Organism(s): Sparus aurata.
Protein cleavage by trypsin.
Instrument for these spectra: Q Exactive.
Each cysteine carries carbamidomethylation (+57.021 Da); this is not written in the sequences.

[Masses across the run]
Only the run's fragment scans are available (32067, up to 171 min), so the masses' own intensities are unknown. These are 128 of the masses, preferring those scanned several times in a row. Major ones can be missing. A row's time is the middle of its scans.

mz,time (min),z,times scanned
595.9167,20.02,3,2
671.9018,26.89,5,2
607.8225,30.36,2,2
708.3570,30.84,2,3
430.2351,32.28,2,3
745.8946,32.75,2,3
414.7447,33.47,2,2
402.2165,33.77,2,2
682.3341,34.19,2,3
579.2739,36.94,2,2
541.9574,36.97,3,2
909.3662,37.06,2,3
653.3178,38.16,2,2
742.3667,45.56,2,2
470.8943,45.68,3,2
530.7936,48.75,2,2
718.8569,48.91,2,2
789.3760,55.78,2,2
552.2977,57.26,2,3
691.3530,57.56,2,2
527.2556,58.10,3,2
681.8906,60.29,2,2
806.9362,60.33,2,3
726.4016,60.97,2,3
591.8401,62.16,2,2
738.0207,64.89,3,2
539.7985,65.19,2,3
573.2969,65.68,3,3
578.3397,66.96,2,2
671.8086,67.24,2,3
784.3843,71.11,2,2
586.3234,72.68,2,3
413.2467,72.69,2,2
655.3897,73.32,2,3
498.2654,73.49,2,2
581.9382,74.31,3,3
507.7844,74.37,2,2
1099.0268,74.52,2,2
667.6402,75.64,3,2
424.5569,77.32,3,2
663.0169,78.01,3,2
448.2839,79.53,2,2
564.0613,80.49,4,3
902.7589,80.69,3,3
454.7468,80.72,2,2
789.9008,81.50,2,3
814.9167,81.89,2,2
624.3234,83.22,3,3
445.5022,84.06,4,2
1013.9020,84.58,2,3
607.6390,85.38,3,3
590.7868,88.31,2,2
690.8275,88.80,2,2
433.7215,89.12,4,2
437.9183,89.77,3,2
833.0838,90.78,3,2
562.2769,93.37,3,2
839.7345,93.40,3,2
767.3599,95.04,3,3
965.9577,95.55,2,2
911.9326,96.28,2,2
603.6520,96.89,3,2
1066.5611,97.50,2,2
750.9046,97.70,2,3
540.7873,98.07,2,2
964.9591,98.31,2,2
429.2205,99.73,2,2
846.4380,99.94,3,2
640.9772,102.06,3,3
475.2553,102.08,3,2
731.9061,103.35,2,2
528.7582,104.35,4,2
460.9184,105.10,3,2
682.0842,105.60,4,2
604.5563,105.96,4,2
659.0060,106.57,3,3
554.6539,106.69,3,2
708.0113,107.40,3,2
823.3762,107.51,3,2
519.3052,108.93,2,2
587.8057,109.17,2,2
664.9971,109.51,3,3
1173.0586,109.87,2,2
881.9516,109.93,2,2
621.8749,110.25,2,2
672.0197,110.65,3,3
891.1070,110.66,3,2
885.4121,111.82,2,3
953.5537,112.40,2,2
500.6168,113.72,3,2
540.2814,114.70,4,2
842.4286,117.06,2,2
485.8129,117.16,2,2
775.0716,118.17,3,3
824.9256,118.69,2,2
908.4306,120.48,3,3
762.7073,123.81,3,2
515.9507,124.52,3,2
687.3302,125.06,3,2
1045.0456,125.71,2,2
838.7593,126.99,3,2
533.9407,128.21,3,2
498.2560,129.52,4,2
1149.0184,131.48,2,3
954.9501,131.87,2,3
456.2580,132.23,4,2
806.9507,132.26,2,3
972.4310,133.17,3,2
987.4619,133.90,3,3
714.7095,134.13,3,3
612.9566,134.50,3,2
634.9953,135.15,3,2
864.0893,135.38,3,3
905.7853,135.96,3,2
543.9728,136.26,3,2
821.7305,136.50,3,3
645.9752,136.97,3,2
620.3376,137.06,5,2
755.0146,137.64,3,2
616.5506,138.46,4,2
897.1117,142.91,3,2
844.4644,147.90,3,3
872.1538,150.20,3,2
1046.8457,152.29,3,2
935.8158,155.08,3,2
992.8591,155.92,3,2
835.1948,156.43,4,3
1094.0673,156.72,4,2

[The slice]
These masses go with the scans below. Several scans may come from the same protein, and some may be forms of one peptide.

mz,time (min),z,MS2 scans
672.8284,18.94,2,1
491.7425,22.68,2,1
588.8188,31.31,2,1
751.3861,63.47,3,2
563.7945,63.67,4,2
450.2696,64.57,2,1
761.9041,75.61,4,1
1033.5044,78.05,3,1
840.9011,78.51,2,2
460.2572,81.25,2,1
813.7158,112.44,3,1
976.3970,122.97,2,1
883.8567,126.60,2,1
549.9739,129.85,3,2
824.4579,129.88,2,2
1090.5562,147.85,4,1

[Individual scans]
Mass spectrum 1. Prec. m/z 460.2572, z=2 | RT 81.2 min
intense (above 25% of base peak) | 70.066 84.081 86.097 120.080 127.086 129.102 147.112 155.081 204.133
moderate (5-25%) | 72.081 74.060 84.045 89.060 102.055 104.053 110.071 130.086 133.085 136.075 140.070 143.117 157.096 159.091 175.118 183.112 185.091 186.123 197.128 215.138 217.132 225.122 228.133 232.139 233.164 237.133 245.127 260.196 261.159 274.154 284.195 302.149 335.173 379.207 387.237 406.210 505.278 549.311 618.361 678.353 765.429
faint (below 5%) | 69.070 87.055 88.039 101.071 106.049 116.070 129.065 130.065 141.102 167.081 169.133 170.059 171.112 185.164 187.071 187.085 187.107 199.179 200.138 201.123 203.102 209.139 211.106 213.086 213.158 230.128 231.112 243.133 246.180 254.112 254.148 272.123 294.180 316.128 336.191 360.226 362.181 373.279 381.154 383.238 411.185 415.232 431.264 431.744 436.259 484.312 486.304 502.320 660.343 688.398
Explained peaks:
y1: 147.112
y2: 204.133
y3: 335.173
y4: 406.210
y5: 505.278
y6: 618.361
y7: 765.429
y8++: 431.744
b2: 155.081
b3: 302.149
b4: 415.232
y1-H2O: 129.102
y1-NH3: 130.086
y2-H2O: 186.123
y2-NH3: 187.107
a2: 127.086
a3: 274.154
a4: 387.237
internal VA-CO: 143.117
internal VA: 171.112
internal LV-CO: 185.164
internal LV: 213.158
internal PF-CO: 217.132
internal FL-CO: 233.164
internal PF: 245.127
internal FL: 261.159
internal LVA: 284.195
internal FLV: 360.226
internal FLVA: 431.264
P immonium: 70.066
V immonium: 72.081
K-NH3 immonium: 84.081
L/I immonium: 86.097
M immonium: 104.053
F immonium: 120.080
Candidate peptides:
1. GPFLVAMGK | 99%

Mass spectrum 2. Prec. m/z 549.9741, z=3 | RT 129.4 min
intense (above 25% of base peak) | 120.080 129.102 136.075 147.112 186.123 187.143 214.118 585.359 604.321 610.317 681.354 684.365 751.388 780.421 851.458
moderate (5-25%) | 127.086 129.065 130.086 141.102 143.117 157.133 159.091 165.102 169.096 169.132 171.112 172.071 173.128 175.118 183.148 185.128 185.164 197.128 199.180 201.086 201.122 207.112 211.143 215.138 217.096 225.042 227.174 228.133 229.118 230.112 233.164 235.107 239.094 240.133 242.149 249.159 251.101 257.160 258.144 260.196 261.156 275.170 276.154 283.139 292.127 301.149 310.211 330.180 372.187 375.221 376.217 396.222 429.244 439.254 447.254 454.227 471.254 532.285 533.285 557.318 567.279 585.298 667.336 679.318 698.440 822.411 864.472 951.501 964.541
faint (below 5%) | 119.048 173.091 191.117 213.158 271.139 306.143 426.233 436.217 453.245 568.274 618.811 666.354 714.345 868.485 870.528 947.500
Explained peaks:
y1: 147.112
y2: 275.170
y3: 376.217
y4: 447.254
y5: 610.317
y6: 681.354
y7: 780.421
y8: 851.458
y8++: 426.233
y9: 964.541
b2: 214.118
b3: 301.149
b5: 471.254
b6: 585.298
b7: 684.365
b9: 868.485
y1-H2O: 129.102
y1-NH3: 130.086
y2-H2O: 257.160
y2-NH3: 258.144
y4-H2O: 429.244
b3-H2O: 283.139
b4-H2O: 396.222
b5-H2O: 453.245
b5-NH3: 454.227
b6-NH3: 568.274
b7-H2O: 666.354
b7-NH3: 667.336
a2: 186.123
internal LG-CO: 143.117
internal LA-CO: 157.133
internal LG: 171.112
internal GN: 172.071
internal AT: 173.091
internal SL-CO: 173.128
internal LA: 185.128
internal VL-CO: 185.164
internal SL: 201.122
internal AY-CO: 207.112
internal VL: 213.158
internal TQ: 230.112
internal AY: 235.107
internal AVA: 242.149
internal GNV: 271.139
internal AYA: 306.143
internal SLGN: 372.187
Y immonium: 136.075
Candidate peptides:
1. NVSLGNVLAVAYATQK | 99%

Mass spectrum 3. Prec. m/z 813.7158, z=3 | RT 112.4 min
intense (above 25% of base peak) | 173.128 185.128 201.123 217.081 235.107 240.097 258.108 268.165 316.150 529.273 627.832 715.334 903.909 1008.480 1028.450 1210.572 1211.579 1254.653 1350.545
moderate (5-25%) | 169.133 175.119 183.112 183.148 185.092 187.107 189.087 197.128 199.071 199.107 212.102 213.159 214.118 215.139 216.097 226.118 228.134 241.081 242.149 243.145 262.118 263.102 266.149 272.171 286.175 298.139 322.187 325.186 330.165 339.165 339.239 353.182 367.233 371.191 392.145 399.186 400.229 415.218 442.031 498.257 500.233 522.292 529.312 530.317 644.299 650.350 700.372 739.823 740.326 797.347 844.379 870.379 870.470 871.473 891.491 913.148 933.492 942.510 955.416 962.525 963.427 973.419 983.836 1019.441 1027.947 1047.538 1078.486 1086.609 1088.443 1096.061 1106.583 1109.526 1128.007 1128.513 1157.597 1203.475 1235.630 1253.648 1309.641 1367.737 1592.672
Explained peaks:
y1: 175.119
y2: 272.171
y3: 400.229
y4: 529.273
y5: 644.299
y6: 715.334
y7: 844.379
y8: 973.419
y9: 1088.443
y10: 1203.475
y11: 1350.545
y12++: 739.823
y13: 1592.672
y14++: 870.379
y16++: 963.427
y17++: 1027.947
y19++: 1128.007
b2: 185.128
b3: 286.175
y8-H2O: 955.416
y17-NH3++: 1019.441
b3-H2O: 268.165
b4-H2O: 367.233
internal VES-H2O: 298.139
internal VES: 316.150
internal TVE: 330.165
internal VESV: 415.218
y12++ 13C: 740.326
y17++ 13C: 1028.450
y19++ 13C: 1128.513
Candidate peptides:
1. LATVESVFNKFDDEEADEQPR | 99%

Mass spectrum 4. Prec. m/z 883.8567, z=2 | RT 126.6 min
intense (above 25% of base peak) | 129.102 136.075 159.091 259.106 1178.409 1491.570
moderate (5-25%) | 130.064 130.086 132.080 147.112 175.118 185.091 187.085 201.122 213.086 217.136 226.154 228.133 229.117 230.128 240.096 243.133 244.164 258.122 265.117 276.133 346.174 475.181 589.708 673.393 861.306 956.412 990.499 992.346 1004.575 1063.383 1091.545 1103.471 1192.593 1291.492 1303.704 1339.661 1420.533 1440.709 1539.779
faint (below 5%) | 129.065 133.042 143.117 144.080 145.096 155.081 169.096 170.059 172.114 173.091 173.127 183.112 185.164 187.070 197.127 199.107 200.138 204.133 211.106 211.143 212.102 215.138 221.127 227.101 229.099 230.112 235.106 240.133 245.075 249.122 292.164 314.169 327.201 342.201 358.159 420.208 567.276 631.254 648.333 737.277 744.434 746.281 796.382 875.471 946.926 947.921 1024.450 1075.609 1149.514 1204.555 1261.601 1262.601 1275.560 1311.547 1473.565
Explained peaks:
y2: 276.133
b5: 631.254
b6: 746.281
b7: 861.306
b8: 992.346
b9: 1063.383
b10: 1178.409
b10++: 589.708
b11: 1291.492
b12: 1420.533
b13: 1491.570
y2-H2O: 258.122
b2-H2O: 240.133
b13-H2O: 1473.565
b13-H2O++: 737.277
internal LEA: 314.169
internal DLE: 358.159
W immonium: 159.091
Candidate peptides:
1. KEEDEDDMADLEAWA | 99%

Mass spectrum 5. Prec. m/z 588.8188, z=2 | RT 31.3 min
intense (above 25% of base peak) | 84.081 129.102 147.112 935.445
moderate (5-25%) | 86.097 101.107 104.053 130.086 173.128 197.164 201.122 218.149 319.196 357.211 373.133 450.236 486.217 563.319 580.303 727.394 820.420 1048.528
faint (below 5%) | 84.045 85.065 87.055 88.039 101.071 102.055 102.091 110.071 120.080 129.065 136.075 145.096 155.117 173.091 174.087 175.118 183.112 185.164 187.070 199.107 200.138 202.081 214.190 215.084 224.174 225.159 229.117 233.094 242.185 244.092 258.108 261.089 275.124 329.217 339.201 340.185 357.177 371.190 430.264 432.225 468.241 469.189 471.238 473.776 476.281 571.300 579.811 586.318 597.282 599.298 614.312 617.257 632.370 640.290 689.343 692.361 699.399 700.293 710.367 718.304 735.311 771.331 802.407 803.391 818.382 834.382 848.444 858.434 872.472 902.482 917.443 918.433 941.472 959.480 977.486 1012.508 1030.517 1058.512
Explained peaks:
y1: 147.112
y2: 218.149
y3: 319.196
y4: 450.236
y5: 563.319
y6: 692.361
y7: 820.420
y8: 935.445
y9: 1048.528
b2: 242.185
b3: 357.211
b5: 614.312
b6: 727.394
b7: 858.434
b8: 959.480
b9: 1030.517
y1-H2O: 129.102
y1-NH3: 130.086
y2-H2O: 200.138
y2-NH3: 201.122
y4-H2O: 432.225
y7-H2O: 802.407
y7-NH3: 803.391
y8-H2O: 917.443
b2-H2O: 224.174
b2-NH3: 225.159
b3-H2O: 339.201
b3-NH3: 340.185
b4-NH3: 468.241
b5-NH3: 597.282
b6-NH3: 710.367
b8-H2O: 941.472
b8-H2O++: 471.238
b9-H2O: 1012.508
a1: 101.107
a2: 214.190
a3: 329.217
a5: 586.318
a6: 699.399
parent-H2O++: 579.811
parent-NH3++: 580.303
internal TA-CO: 145.096
internal TA: 173.091
internal MT-H2O: 215.084
internal ID: 229.117
internal MT: 233.094
internal DQ: 244.092
internal QE: 258.108
internal IDQ: 357.177
internal QEL: 371.190
internal DQE: 373.133
internal IDQE: 486.217
E-H2O immonium: 84.045
K-NH3 immonium: 84.081
L/I immonium: 86.097
D immonium: 88.039
Q immonium: 101.071
E immonium: 102.055
M immonium: 104.053
Candidate peptides:
1. KIDQELMTAK | 99%

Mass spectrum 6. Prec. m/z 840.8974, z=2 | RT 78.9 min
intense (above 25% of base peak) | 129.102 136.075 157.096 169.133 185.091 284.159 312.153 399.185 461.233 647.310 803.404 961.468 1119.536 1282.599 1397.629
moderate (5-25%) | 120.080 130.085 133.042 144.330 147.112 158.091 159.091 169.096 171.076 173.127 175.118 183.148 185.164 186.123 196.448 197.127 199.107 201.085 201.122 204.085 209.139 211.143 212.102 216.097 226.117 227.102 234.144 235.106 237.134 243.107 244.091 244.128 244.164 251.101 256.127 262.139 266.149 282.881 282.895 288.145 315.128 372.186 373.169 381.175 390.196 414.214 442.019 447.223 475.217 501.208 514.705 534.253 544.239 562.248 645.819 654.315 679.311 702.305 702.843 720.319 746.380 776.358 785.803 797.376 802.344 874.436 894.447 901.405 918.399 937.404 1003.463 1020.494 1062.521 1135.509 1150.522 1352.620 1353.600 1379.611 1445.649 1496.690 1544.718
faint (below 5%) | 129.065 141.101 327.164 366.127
Explained peaks:
y1: 147.112
y2: 262.139
y3: 390.196
y4: 461.233
y5: 647.310
y6: 746.380
y7: 803.404
y8: 874.436
y9: 961.468
y10: 1062.521
y11: 1119.536
y12: 1282.599
y13: 1397.629
y14: 1496.690
y15++: 797.376
b2: 185.091
b3: 284.159
b4: 399.185
b5: 562.248
b7: 720.319
y1-H2O: 129.102
y1-NH3: 130.085
y2-H2O: 244.128
y3-H2O: 372.186
y3-NH3: 373.169
y13-H2O: 1379.611
b3-H2O: 266.149
b4-H2O: 381.175
b5-H2O: 544.239
b7-H2O: 702.305
a2: 157.096
a5: 534.253
internal AG: 129.065
internal PV-CO: 169.133
internal PV: 197.127
internal SAG: 216.097
internal QD: 244.091
internal PVD: 312.153
internal AQD: 315.128
internal AGVW: 414.214
internal PVDY: 475.217
internal WAQD: 501.208
Y immonium: 136.075
W immonium: 159.091
Candidate peptides:
1. SPVDYGTSAGVWAQDK | 99%

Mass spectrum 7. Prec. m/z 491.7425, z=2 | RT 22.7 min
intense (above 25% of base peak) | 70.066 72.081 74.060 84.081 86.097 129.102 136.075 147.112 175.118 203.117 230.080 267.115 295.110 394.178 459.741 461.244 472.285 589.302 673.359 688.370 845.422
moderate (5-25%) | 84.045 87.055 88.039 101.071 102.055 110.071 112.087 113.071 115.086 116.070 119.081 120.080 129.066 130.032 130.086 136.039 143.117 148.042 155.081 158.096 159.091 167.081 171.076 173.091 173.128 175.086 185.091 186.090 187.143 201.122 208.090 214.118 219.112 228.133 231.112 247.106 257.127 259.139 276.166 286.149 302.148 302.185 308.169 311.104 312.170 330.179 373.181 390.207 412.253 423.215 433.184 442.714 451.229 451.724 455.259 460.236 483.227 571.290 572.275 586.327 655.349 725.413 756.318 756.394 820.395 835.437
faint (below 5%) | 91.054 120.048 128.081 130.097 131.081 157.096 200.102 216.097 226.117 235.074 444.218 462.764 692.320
Explained peaks:
y1: 175.118
y2: 276.166
y3: 390.207
y4: 461.244
y5: 589.302
y6: 688.370
y7: 835.437
b2: 295.110
b3: 394.178
y2-NH3: 259.139
y3-NH3: 373.181
y4-NH3: 444.218
y5-H2O: 571.290
y5-NH3: 572.275
y5-H2O++: 286.149
b2-CH4SO: 231.112
b3-CH4SO: 330.179
a1: 120.048
a2: 267.115
parent-CH4SO++: 459.741
parent-NH3++: 483.227
V immonium: 72.081
T immonium: 74.060
Q-NH3 immonium: 84.045
N immonium: 87.055
Q immonium: 101.071
R-NH3 immonium: 112.087
F immonium: 120.080
Candidate peptides:
1. M[Oxidation]FVQANTR | 99%

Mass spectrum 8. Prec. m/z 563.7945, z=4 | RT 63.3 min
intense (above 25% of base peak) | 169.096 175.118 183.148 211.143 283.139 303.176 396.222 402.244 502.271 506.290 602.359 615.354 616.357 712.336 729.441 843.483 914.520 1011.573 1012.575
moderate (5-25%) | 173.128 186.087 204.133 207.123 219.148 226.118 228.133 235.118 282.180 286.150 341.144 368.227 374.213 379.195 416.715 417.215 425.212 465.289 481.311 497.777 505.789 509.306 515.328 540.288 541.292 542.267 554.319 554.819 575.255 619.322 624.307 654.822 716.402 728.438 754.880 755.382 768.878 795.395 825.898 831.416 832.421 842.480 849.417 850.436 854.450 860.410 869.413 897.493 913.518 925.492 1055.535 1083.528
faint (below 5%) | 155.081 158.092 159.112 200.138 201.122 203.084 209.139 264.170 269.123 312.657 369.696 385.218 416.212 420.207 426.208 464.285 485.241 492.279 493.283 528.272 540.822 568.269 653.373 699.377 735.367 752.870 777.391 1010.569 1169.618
Explained peaks:
y1: 175.118
y2: 303.176
y3: 402.244
y4: 515.328
y5: 602.359
y6: 716.402
y10: 1169.618
b2: 155.081
b4: 426.208
b6: 624.307
b6++: 312.657
b8: 849.417
b8++: 425.212
b10: 1083.528
b10++: 542.267
b12++: 654.822
b13++: 712.336
b14++: 768.878
b15++: 825.898
b16++: 869.413
y1-NH3: 158.092
y2-NH3: 286.150
y3-NH3: 385.218
y6-NH3: 699.377
y9-NH3: 1055.535
y9-NH3++: 528.272
b8-H2O++: 416.212
b16-H2O++: 860.410
internal PQD: 341.144
internal PQDLN: 568.269
internal PHPQD: 575.255
Candidate peptides:
1. GPDRPTPQPHPQDLNSLVQR | 99%

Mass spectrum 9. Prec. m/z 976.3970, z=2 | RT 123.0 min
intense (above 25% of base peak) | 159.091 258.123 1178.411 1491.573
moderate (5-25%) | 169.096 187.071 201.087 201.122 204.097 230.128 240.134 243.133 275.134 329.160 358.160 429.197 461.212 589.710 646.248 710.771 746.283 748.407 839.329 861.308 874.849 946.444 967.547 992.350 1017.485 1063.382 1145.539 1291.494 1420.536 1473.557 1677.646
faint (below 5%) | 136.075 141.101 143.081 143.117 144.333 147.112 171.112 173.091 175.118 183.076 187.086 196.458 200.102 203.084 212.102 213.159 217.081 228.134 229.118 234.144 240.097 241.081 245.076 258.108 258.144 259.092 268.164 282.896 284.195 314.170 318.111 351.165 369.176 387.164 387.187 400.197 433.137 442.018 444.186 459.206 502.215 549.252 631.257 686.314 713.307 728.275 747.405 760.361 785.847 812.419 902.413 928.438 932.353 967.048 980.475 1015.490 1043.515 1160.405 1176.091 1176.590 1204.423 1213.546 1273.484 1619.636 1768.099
Compared with scan 4, this peptide measures about 185.08 Da heavier. The peaks in common include scan 4's b7, b8, b9, b10, b10++, b11, b12 and b13. Shifted by that mass: scan 4's y2 to 461.212 (y4 here).
Explained peaks:
y2: 204.097
y3: 275.134
y4: 461.212
b2: 258.144
b3: 387.187
b4: 502.215
b5: 631.257
b6: 746.283
b7: 861.308
b8: 992.350
b9: 1063.382
b10: 1178.411
b10++: 589.710
b11: 1291.494
b11++: 646.248
b12: 1420.536
b12++: 710.771
b13: 1491.573
b14: 1677.646
b14++: 839.329
b15++: 874.849
y2-NH3: 187.071
y3-NH3: 258.108
y4-NH3: 444.186
b2-H2O: 240.134
b3-H2O: 369.176
b6-H2O: 728.275
b10-H2O: 1160.405
b11-H2O: 1273.484
b13-H2O: 1473.557
internal AA: 143.081
internal EA-CO: 173.091
internal EA-H2O: 183.076
internal EA: 201.087
internal DL-CO: 201.122
internal MA: 203.084
internal ED-CO: 217.081
internal DL: 229.118
internal AW-CO: 230.128
internal EE-H2O: 241.081
internal LE: 243.133
internal ED: 245.076
internal AW: 258.123
internal EE: 259.092
internal LEA: 314.170
internal DMA: 318.111
internal AWA: 329.160
internal DLE: 358.160
internal EAW: 387.164
internal AWAA: 400.197
internal ADLE: 429.197
internal DDMA: 433.137
W immonium: 159.091
Candidate peptides:
1. KEEDEDDMADLEAWAAN | 99%

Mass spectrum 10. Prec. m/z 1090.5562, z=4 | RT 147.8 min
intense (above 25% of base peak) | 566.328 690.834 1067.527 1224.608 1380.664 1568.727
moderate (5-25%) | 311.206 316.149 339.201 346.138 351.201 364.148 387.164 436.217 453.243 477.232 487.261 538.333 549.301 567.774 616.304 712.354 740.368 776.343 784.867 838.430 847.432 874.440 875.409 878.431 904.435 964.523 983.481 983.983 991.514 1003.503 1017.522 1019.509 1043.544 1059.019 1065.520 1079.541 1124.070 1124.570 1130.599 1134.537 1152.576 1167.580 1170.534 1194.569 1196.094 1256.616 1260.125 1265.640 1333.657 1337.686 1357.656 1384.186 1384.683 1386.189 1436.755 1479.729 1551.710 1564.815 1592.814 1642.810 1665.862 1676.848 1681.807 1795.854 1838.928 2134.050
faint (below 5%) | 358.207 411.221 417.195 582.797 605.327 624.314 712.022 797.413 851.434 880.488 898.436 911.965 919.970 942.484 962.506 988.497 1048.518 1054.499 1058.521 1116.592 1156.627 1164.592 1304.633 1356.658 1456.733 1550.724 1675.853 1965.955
Explained peaks:
y3: 351.201
y7: 851.434
y8: 964.523
y9: 1079.541
y10: 1194.569
y13: 1568.727
y13++: 784.867
y14: 1681.807
y15: 1795.854
y15++: 898.436
y17: 1965.955
y17++: 983.481
y19: 2134.050
y19++: 1067.527
y19+++: 712.022
y20++: 1124.070
y22++: 1196.094
y23++: 1224.608
y24++: 1260.125
y25++: 1333.657
y26++: 1384.186
b3: 364.148
b4: 477.232
b5: 605.327
b9: 1065.520
b11: 1265.640
b12: 1380.664
b12++: 690.834
b13: 1479.729
b13++: 740.368
b14: 1592.814
b15++: 847.432
y13-H2O: 1550.724
y13-NH3: 1551.710
y19-H2O++: 1058.521
y19-NH3++: 1059.019
b3-H2O: 346.138
b10-H2O: 1134.537
b10-H2O++: 567.774
b11-H2O++: 624.314
b15-H2O: 1675.853
b15-NH3: 1676.848
b15-H2O++: 838.430
b16-H2O++: 911.965
b19-H2O++: 1019.509
a14: 1564.815
internal SLD: 316.149
internal GIPA: 339.201
internal TSLD: 417.195
internal PAGIN: 453.243
internal PAGINI: 566.328
y19+++ 13C: 712.354
y17++ 13C: 983.983
y20++ 13C: 1124.570
y26++ 13C: 1384.683
Candidate peptides:
1. DTFLKPDFTSLDVLTFAGSGIPAGINIPNYDDIRQSEGFK | 99%

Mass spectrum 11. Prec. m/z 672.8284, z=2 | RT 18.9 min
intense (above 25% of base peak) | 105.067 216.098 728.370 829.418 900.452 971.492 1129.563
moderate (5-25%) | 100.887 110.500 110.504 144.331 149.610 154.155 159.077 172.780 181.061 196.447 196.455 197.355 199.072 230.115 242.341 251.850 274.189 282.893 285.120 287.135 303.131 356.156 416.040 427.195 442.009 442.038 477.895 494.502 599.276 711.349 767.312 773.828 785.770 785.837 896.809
Explained peaks:
y8: 728.370
y9: 829.418
y10: 900.452
y11: 971.492
y13: 1129.563
b2: 216.098
b3: 303.131
y8-NH3: 711.349
b2-NH3: 199.072
b3-H2O: 285.120
b4-H2O: 356.156
b5-H2O: 427.195
b7-H2O: 599.276
internal SA: 159.077
internal SAA: 230.115
internal QSA: 287.135
Candidate peptides:
1. SQSAAATPSSGGAPR | 90%

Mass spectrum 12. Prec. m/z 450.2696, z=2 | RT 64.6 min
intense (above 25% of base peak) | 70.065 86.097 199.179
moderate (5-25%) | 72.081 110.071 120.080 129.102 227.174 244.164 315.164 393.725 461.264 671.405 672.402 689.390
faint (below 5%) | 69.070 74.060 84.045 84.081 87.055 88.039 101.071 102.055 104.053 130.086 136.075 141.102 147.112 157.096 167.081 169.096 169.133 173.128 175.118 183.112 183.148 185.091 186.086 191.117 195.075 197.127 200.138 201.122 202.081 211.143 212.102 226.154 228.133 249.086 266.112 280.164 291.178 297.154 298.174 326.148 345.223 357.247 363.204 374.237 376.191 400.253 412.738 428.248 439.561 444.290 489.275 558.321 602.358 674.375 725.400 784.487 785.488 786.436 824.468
Explained peaks:
y1: 147.112
y4: 489.275
y5: 602.358
y6: 689.390
y7: 786.436
y7++: 393.725
b2: 211.143
b3: 298.174
y1-H2O: 129.102
y1-NH3: 130.086
y3-H2O: 315.164
b3-H2O: 280.164
a2: 183.148
internal PS-CO: 157.096
internal PS-H2O: 167.081
internal SI-CO: 173.128
internal SI-H2O: 183.112
internal PS: 185.091
internal SI: 201.122
P immonium: 70.065
E-H2O immonium: 84.045
K-NH3 immonium: 84.081
L/I immonium: 86.097
E immonium: 102.055
Candidate peptides:
1. LPSIREGK | 65%
Another precursor seems to contribute: ILISNLPK (2+, m/z 449.29): b2 227.174, y2 244.164, y3 357.247, y5 558.321, y6 671.405, y7 784.487

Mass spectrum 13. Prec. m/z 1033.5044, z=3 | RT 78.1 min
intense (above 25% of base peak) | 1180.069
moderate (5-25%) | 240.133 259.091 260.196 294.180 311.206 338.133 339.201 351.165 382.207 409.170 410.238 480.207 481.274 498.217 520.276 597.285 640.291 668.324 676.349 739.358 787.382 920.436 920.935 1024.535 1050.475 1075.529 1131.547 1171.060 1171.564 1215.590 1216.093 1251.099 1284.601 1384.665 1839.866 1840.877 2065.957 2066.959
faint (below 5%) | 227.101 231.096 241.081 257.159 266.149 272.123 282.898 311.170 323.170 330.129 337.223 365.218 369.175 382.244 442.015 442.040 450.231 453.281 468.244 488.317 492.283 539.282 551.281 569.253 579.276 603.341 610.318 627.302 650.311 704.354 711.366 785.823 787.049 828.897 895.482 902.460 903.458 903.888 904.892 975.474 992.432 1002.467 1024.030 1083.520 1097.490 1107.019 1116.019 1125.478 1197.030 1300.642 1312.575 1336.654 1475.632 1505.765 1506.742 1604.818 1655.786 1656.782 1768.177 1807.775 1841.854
Explained peaks: no ion series assigned
Candidate peptides: no confident match

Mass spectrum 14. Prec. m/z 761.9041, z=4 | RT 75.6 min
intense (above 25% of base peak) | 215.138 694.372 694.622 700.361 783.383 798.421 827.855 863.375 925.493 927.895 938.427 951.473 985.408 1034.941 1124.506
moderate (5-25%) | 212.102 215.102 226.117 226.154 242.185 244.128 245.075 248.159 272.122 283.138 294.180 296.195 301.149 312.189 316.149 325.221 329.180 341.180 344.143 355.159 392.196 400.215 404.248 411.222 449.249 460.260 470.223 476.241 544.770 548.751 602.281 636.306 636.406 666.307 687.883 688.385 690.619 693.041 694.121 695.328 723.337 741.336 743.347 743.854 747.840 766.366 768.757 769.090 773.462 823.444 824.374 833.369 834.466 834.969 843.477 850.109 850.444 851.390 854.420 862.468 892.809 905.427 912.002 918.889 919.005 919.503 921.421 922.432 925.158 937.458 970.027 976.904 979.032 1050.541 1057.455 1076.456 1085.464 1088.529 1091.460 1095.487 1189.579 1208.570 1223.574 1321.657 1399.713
Explained peaks:
y2: 248.159
y3: 411.222
y7: 783.383
y7++: 392.196
y8: 854.420
y9: 951.473
y9++: 476.241
y10: 1088.529
y10++: 544.770
y11: 1189.579
y13: 1399.713
y13++: 700.361
y15++: 798.421
y16++: 862.468
y17++: 919.005
y21+++: 768.757
y23+++: 850.109
y24+++: 892.809
y25+++: 925.158
y25++++: 694.121
b3: 272.122
b7: 741.336
b10: 1095.487
b11: 1208.570
b12: 1321.657
b15++: 823.444
b18++: 979.032
b17-H2O++: 919.503
b18-H2O++: 970.027
a3: 244.128
internal PVP: 294.180
internal PIT: 312.189
internal VPK: 325.221
internal PKD: 341.180
internal EPQ: 355.159
internal PITH: 449.249
internal PKDE: 470.223
internal PKDEPQ: 695.328
y25++++ 13C: 694.372
y25++++ 13C2: 694.622
y21+++ 13C: 769.090
y23+++ 13C: 850.444
y25+++ 13C: 925.493
Candidate peptides:
1. DGVPKDEPQEIIKPVPITHPAPSSTYTK | 99%

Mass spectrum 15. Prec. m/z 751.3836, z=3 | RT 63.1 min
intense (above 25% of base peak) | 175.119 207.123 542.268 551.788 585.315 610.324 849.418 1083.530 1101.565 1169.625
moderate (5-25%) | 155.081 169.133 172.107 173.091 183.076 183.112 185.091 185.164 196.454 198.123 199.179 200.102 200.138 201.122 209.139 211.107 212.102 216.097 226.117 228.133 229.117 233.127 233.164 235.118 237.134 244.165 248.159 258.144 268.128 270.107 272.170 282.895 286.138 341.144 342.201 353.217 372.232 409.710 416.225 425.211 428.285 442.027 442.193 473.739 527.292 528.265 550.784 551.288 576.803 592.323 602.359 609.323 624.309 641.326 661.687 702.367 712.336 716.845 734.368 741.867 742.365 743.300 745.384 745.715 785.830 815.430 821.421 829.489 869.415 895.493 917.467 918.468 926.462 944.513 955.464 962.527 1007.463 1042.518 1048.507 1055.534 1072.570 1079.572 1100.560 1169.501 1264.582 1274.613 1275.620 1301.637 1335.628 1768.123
The same neutral mass as scan 8, at another charge and at about the same time. Shared peaks include that scan's b8++, b10, b10++, b13++, b16++, y1, y5 and y10.
Explained peaks:
y1: 175.119
y5: 602.359
y7: 829.489
y8: 944.513
y9: 1072.570
y10: 1169.625
y10++: 585.315
y12++: 702.367
y17+++: 661.687
b2: 155.081
b3: 270.107
b6: 624.309
b8: 849.418
b8++: 425.211
b9++: 473.739
b10: 1083.530
b10++: 542.268
b13++: 712.336
b16++: 869.415
y9-NH3: 1055.534
y10-NH3++: 576.803
a8: 821.421
parent-H2O+++: 745.384
parent-NH3+++: 745.715
internal PQD: 341.144
Candidate peptides:
1. GPDRPTPQPHPQDLNSLVQR | 90%

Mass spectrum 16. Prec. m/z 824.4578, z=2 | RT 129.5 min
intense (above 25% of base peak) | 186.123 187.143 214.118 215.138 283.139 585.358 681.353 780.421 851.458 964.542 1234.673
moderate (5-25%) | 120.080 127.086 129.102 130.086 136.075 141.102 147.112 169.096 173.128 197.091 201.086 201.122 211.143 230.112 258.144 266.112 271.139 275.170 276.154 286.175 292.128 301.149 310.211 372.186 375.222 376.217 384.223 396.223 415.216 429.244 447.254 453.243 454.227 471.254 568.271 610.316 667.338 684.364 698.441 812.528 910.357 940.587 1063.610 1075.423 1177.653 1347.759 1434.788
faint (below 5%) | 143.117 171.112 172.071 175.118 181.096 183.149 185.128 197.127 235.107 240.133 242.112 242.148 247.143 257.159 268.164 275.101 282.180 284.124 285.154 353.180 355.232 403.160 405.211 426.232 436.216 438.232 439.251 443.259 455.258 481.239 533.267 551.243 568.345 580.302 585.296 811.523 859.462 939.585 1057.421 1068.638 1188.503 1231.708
The same neutral mass as scan 2, at another charge and at about the same time. Shared peaks include that scan's y3, y4, y5, y6, y7, y8, y8++ and y9.
Explained peaks:
y1: 147.112
y2: 275.170
y3: 376.217
y4: 447.254
y5: 610.316
y6: 681.353
y7: 780.421
y8: 851.458
y8++: 426.232
y9: 964.542
y10: 1063.610
y11: 1177.653
y12: 1234.673
y13: 1347.759
y14: 1434.788
b2: 214.118
b3: 301.149
b5: 471.254
b6: 585.296
b7: 684.364
y1-H2O: 129.102
y1-NH3: 130.086
y2-H2O: 257.159
y2-NH3: 258.144
y4-H2O: 429.244
b2-NH3: 197.091
b3-H2O: 283.139
b3-NH3: 284.124
b4-H2O: 396.223
b5-H2O: 453.243
b5-NH3: 454.227
b6-NH3: 568.271
b7-NH3: 667.338
a2: 186.123
a5: 443.259
internal LG-CO: 143.117
internal LG: 171.112
internal GN: 172.071
internal SL-CO: 173.128
internal LA: 185.128
internal SL: 201.122
internal TQ: 230.112
internal AY: 235.107
internal AVA: 242.148
internal GNV: 271.139
internal LGN: 285.154
internal LAVA: 355.232
internal SLGN: 372.186
internal LGNV: 384.223
internal AVAY: 405.211
Y immonium: 136.075
Candidate peptides:
1. NVSLGNVLAVAYATQK | 99%
Another precursor seems to contribute: TLAEYQQLIPLVEK (2+, m/z 822.96): b2 215.138, y2 276.154, b3 286.175, y3 375.222, b4 415.216, y5 585.358, y6 698.441, y7 811.523, y8 939.585

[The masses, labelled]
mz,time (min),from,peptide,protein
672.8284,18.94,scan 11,SQSAAATPSSGGAPR,ADRM1
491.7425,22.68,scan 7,M[Oxidation]FVQANTR,DPP3
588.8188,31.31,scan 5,KIDQELMTAK,chmp4ba
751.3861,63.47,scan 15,GPDRPTPQPHPQDLNSLVQR,PDLIM5
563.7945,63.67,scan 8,GPDRPTPQPHPQDLNSLVQR,PDLIM5
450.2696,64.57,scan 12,LPSIREGK (uncertain),-
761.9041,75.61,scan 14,DGVPKDEPQEIIKPVPITHPAPSSTYTK,PDLIM5
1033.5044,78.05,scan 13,unassigned,-
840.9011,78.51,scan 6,SPVDYGTSAGVWAQDK,a variant or close relative of YTHDF2
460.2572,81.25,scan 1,GPFLVAMGK,PDLIM5
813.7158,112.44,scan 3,LATVESVFNKFDDEEADEQPR,RBM25
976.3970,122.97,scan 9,KEEDEDDMADLEAWAAN,chmp4ba
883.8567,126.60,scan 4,KEEDEDDMADLEAWA,chmp4ba
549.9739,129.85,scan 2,NVSLGNVLAVAYATQK,DPP3
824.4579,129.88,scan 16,NVSLGNVLAVAYATQK,DPP3
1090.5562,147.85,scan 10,DTFLKPDFTSLDVLTFAGSGIPAGINIPNYDDIRQSEGFK,DPP3

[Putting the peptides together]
- Scans 1, 8, 14 and 15: 3 peptides of PDZ and LIM domain 5b (PDLIM5, A0A671XU18). These scans cover residues 91-118, 403-422 and 444-452 of its 628 residues.
- Scans 2, 7, 10 and 16: 3 peptides of Dipeptidyl peptidase 3 (DPP3, A0A671VIP8). These scans cover residues 363-418 and 672-679 of its 728 residues.
- Scans 4, 5 and 9: 3 peptides of Charged multivesicular body protein 4c-like (chmp4ba, A0A671UQ97). These scans cover residues 44-53 and 204-220 of its 220 residues.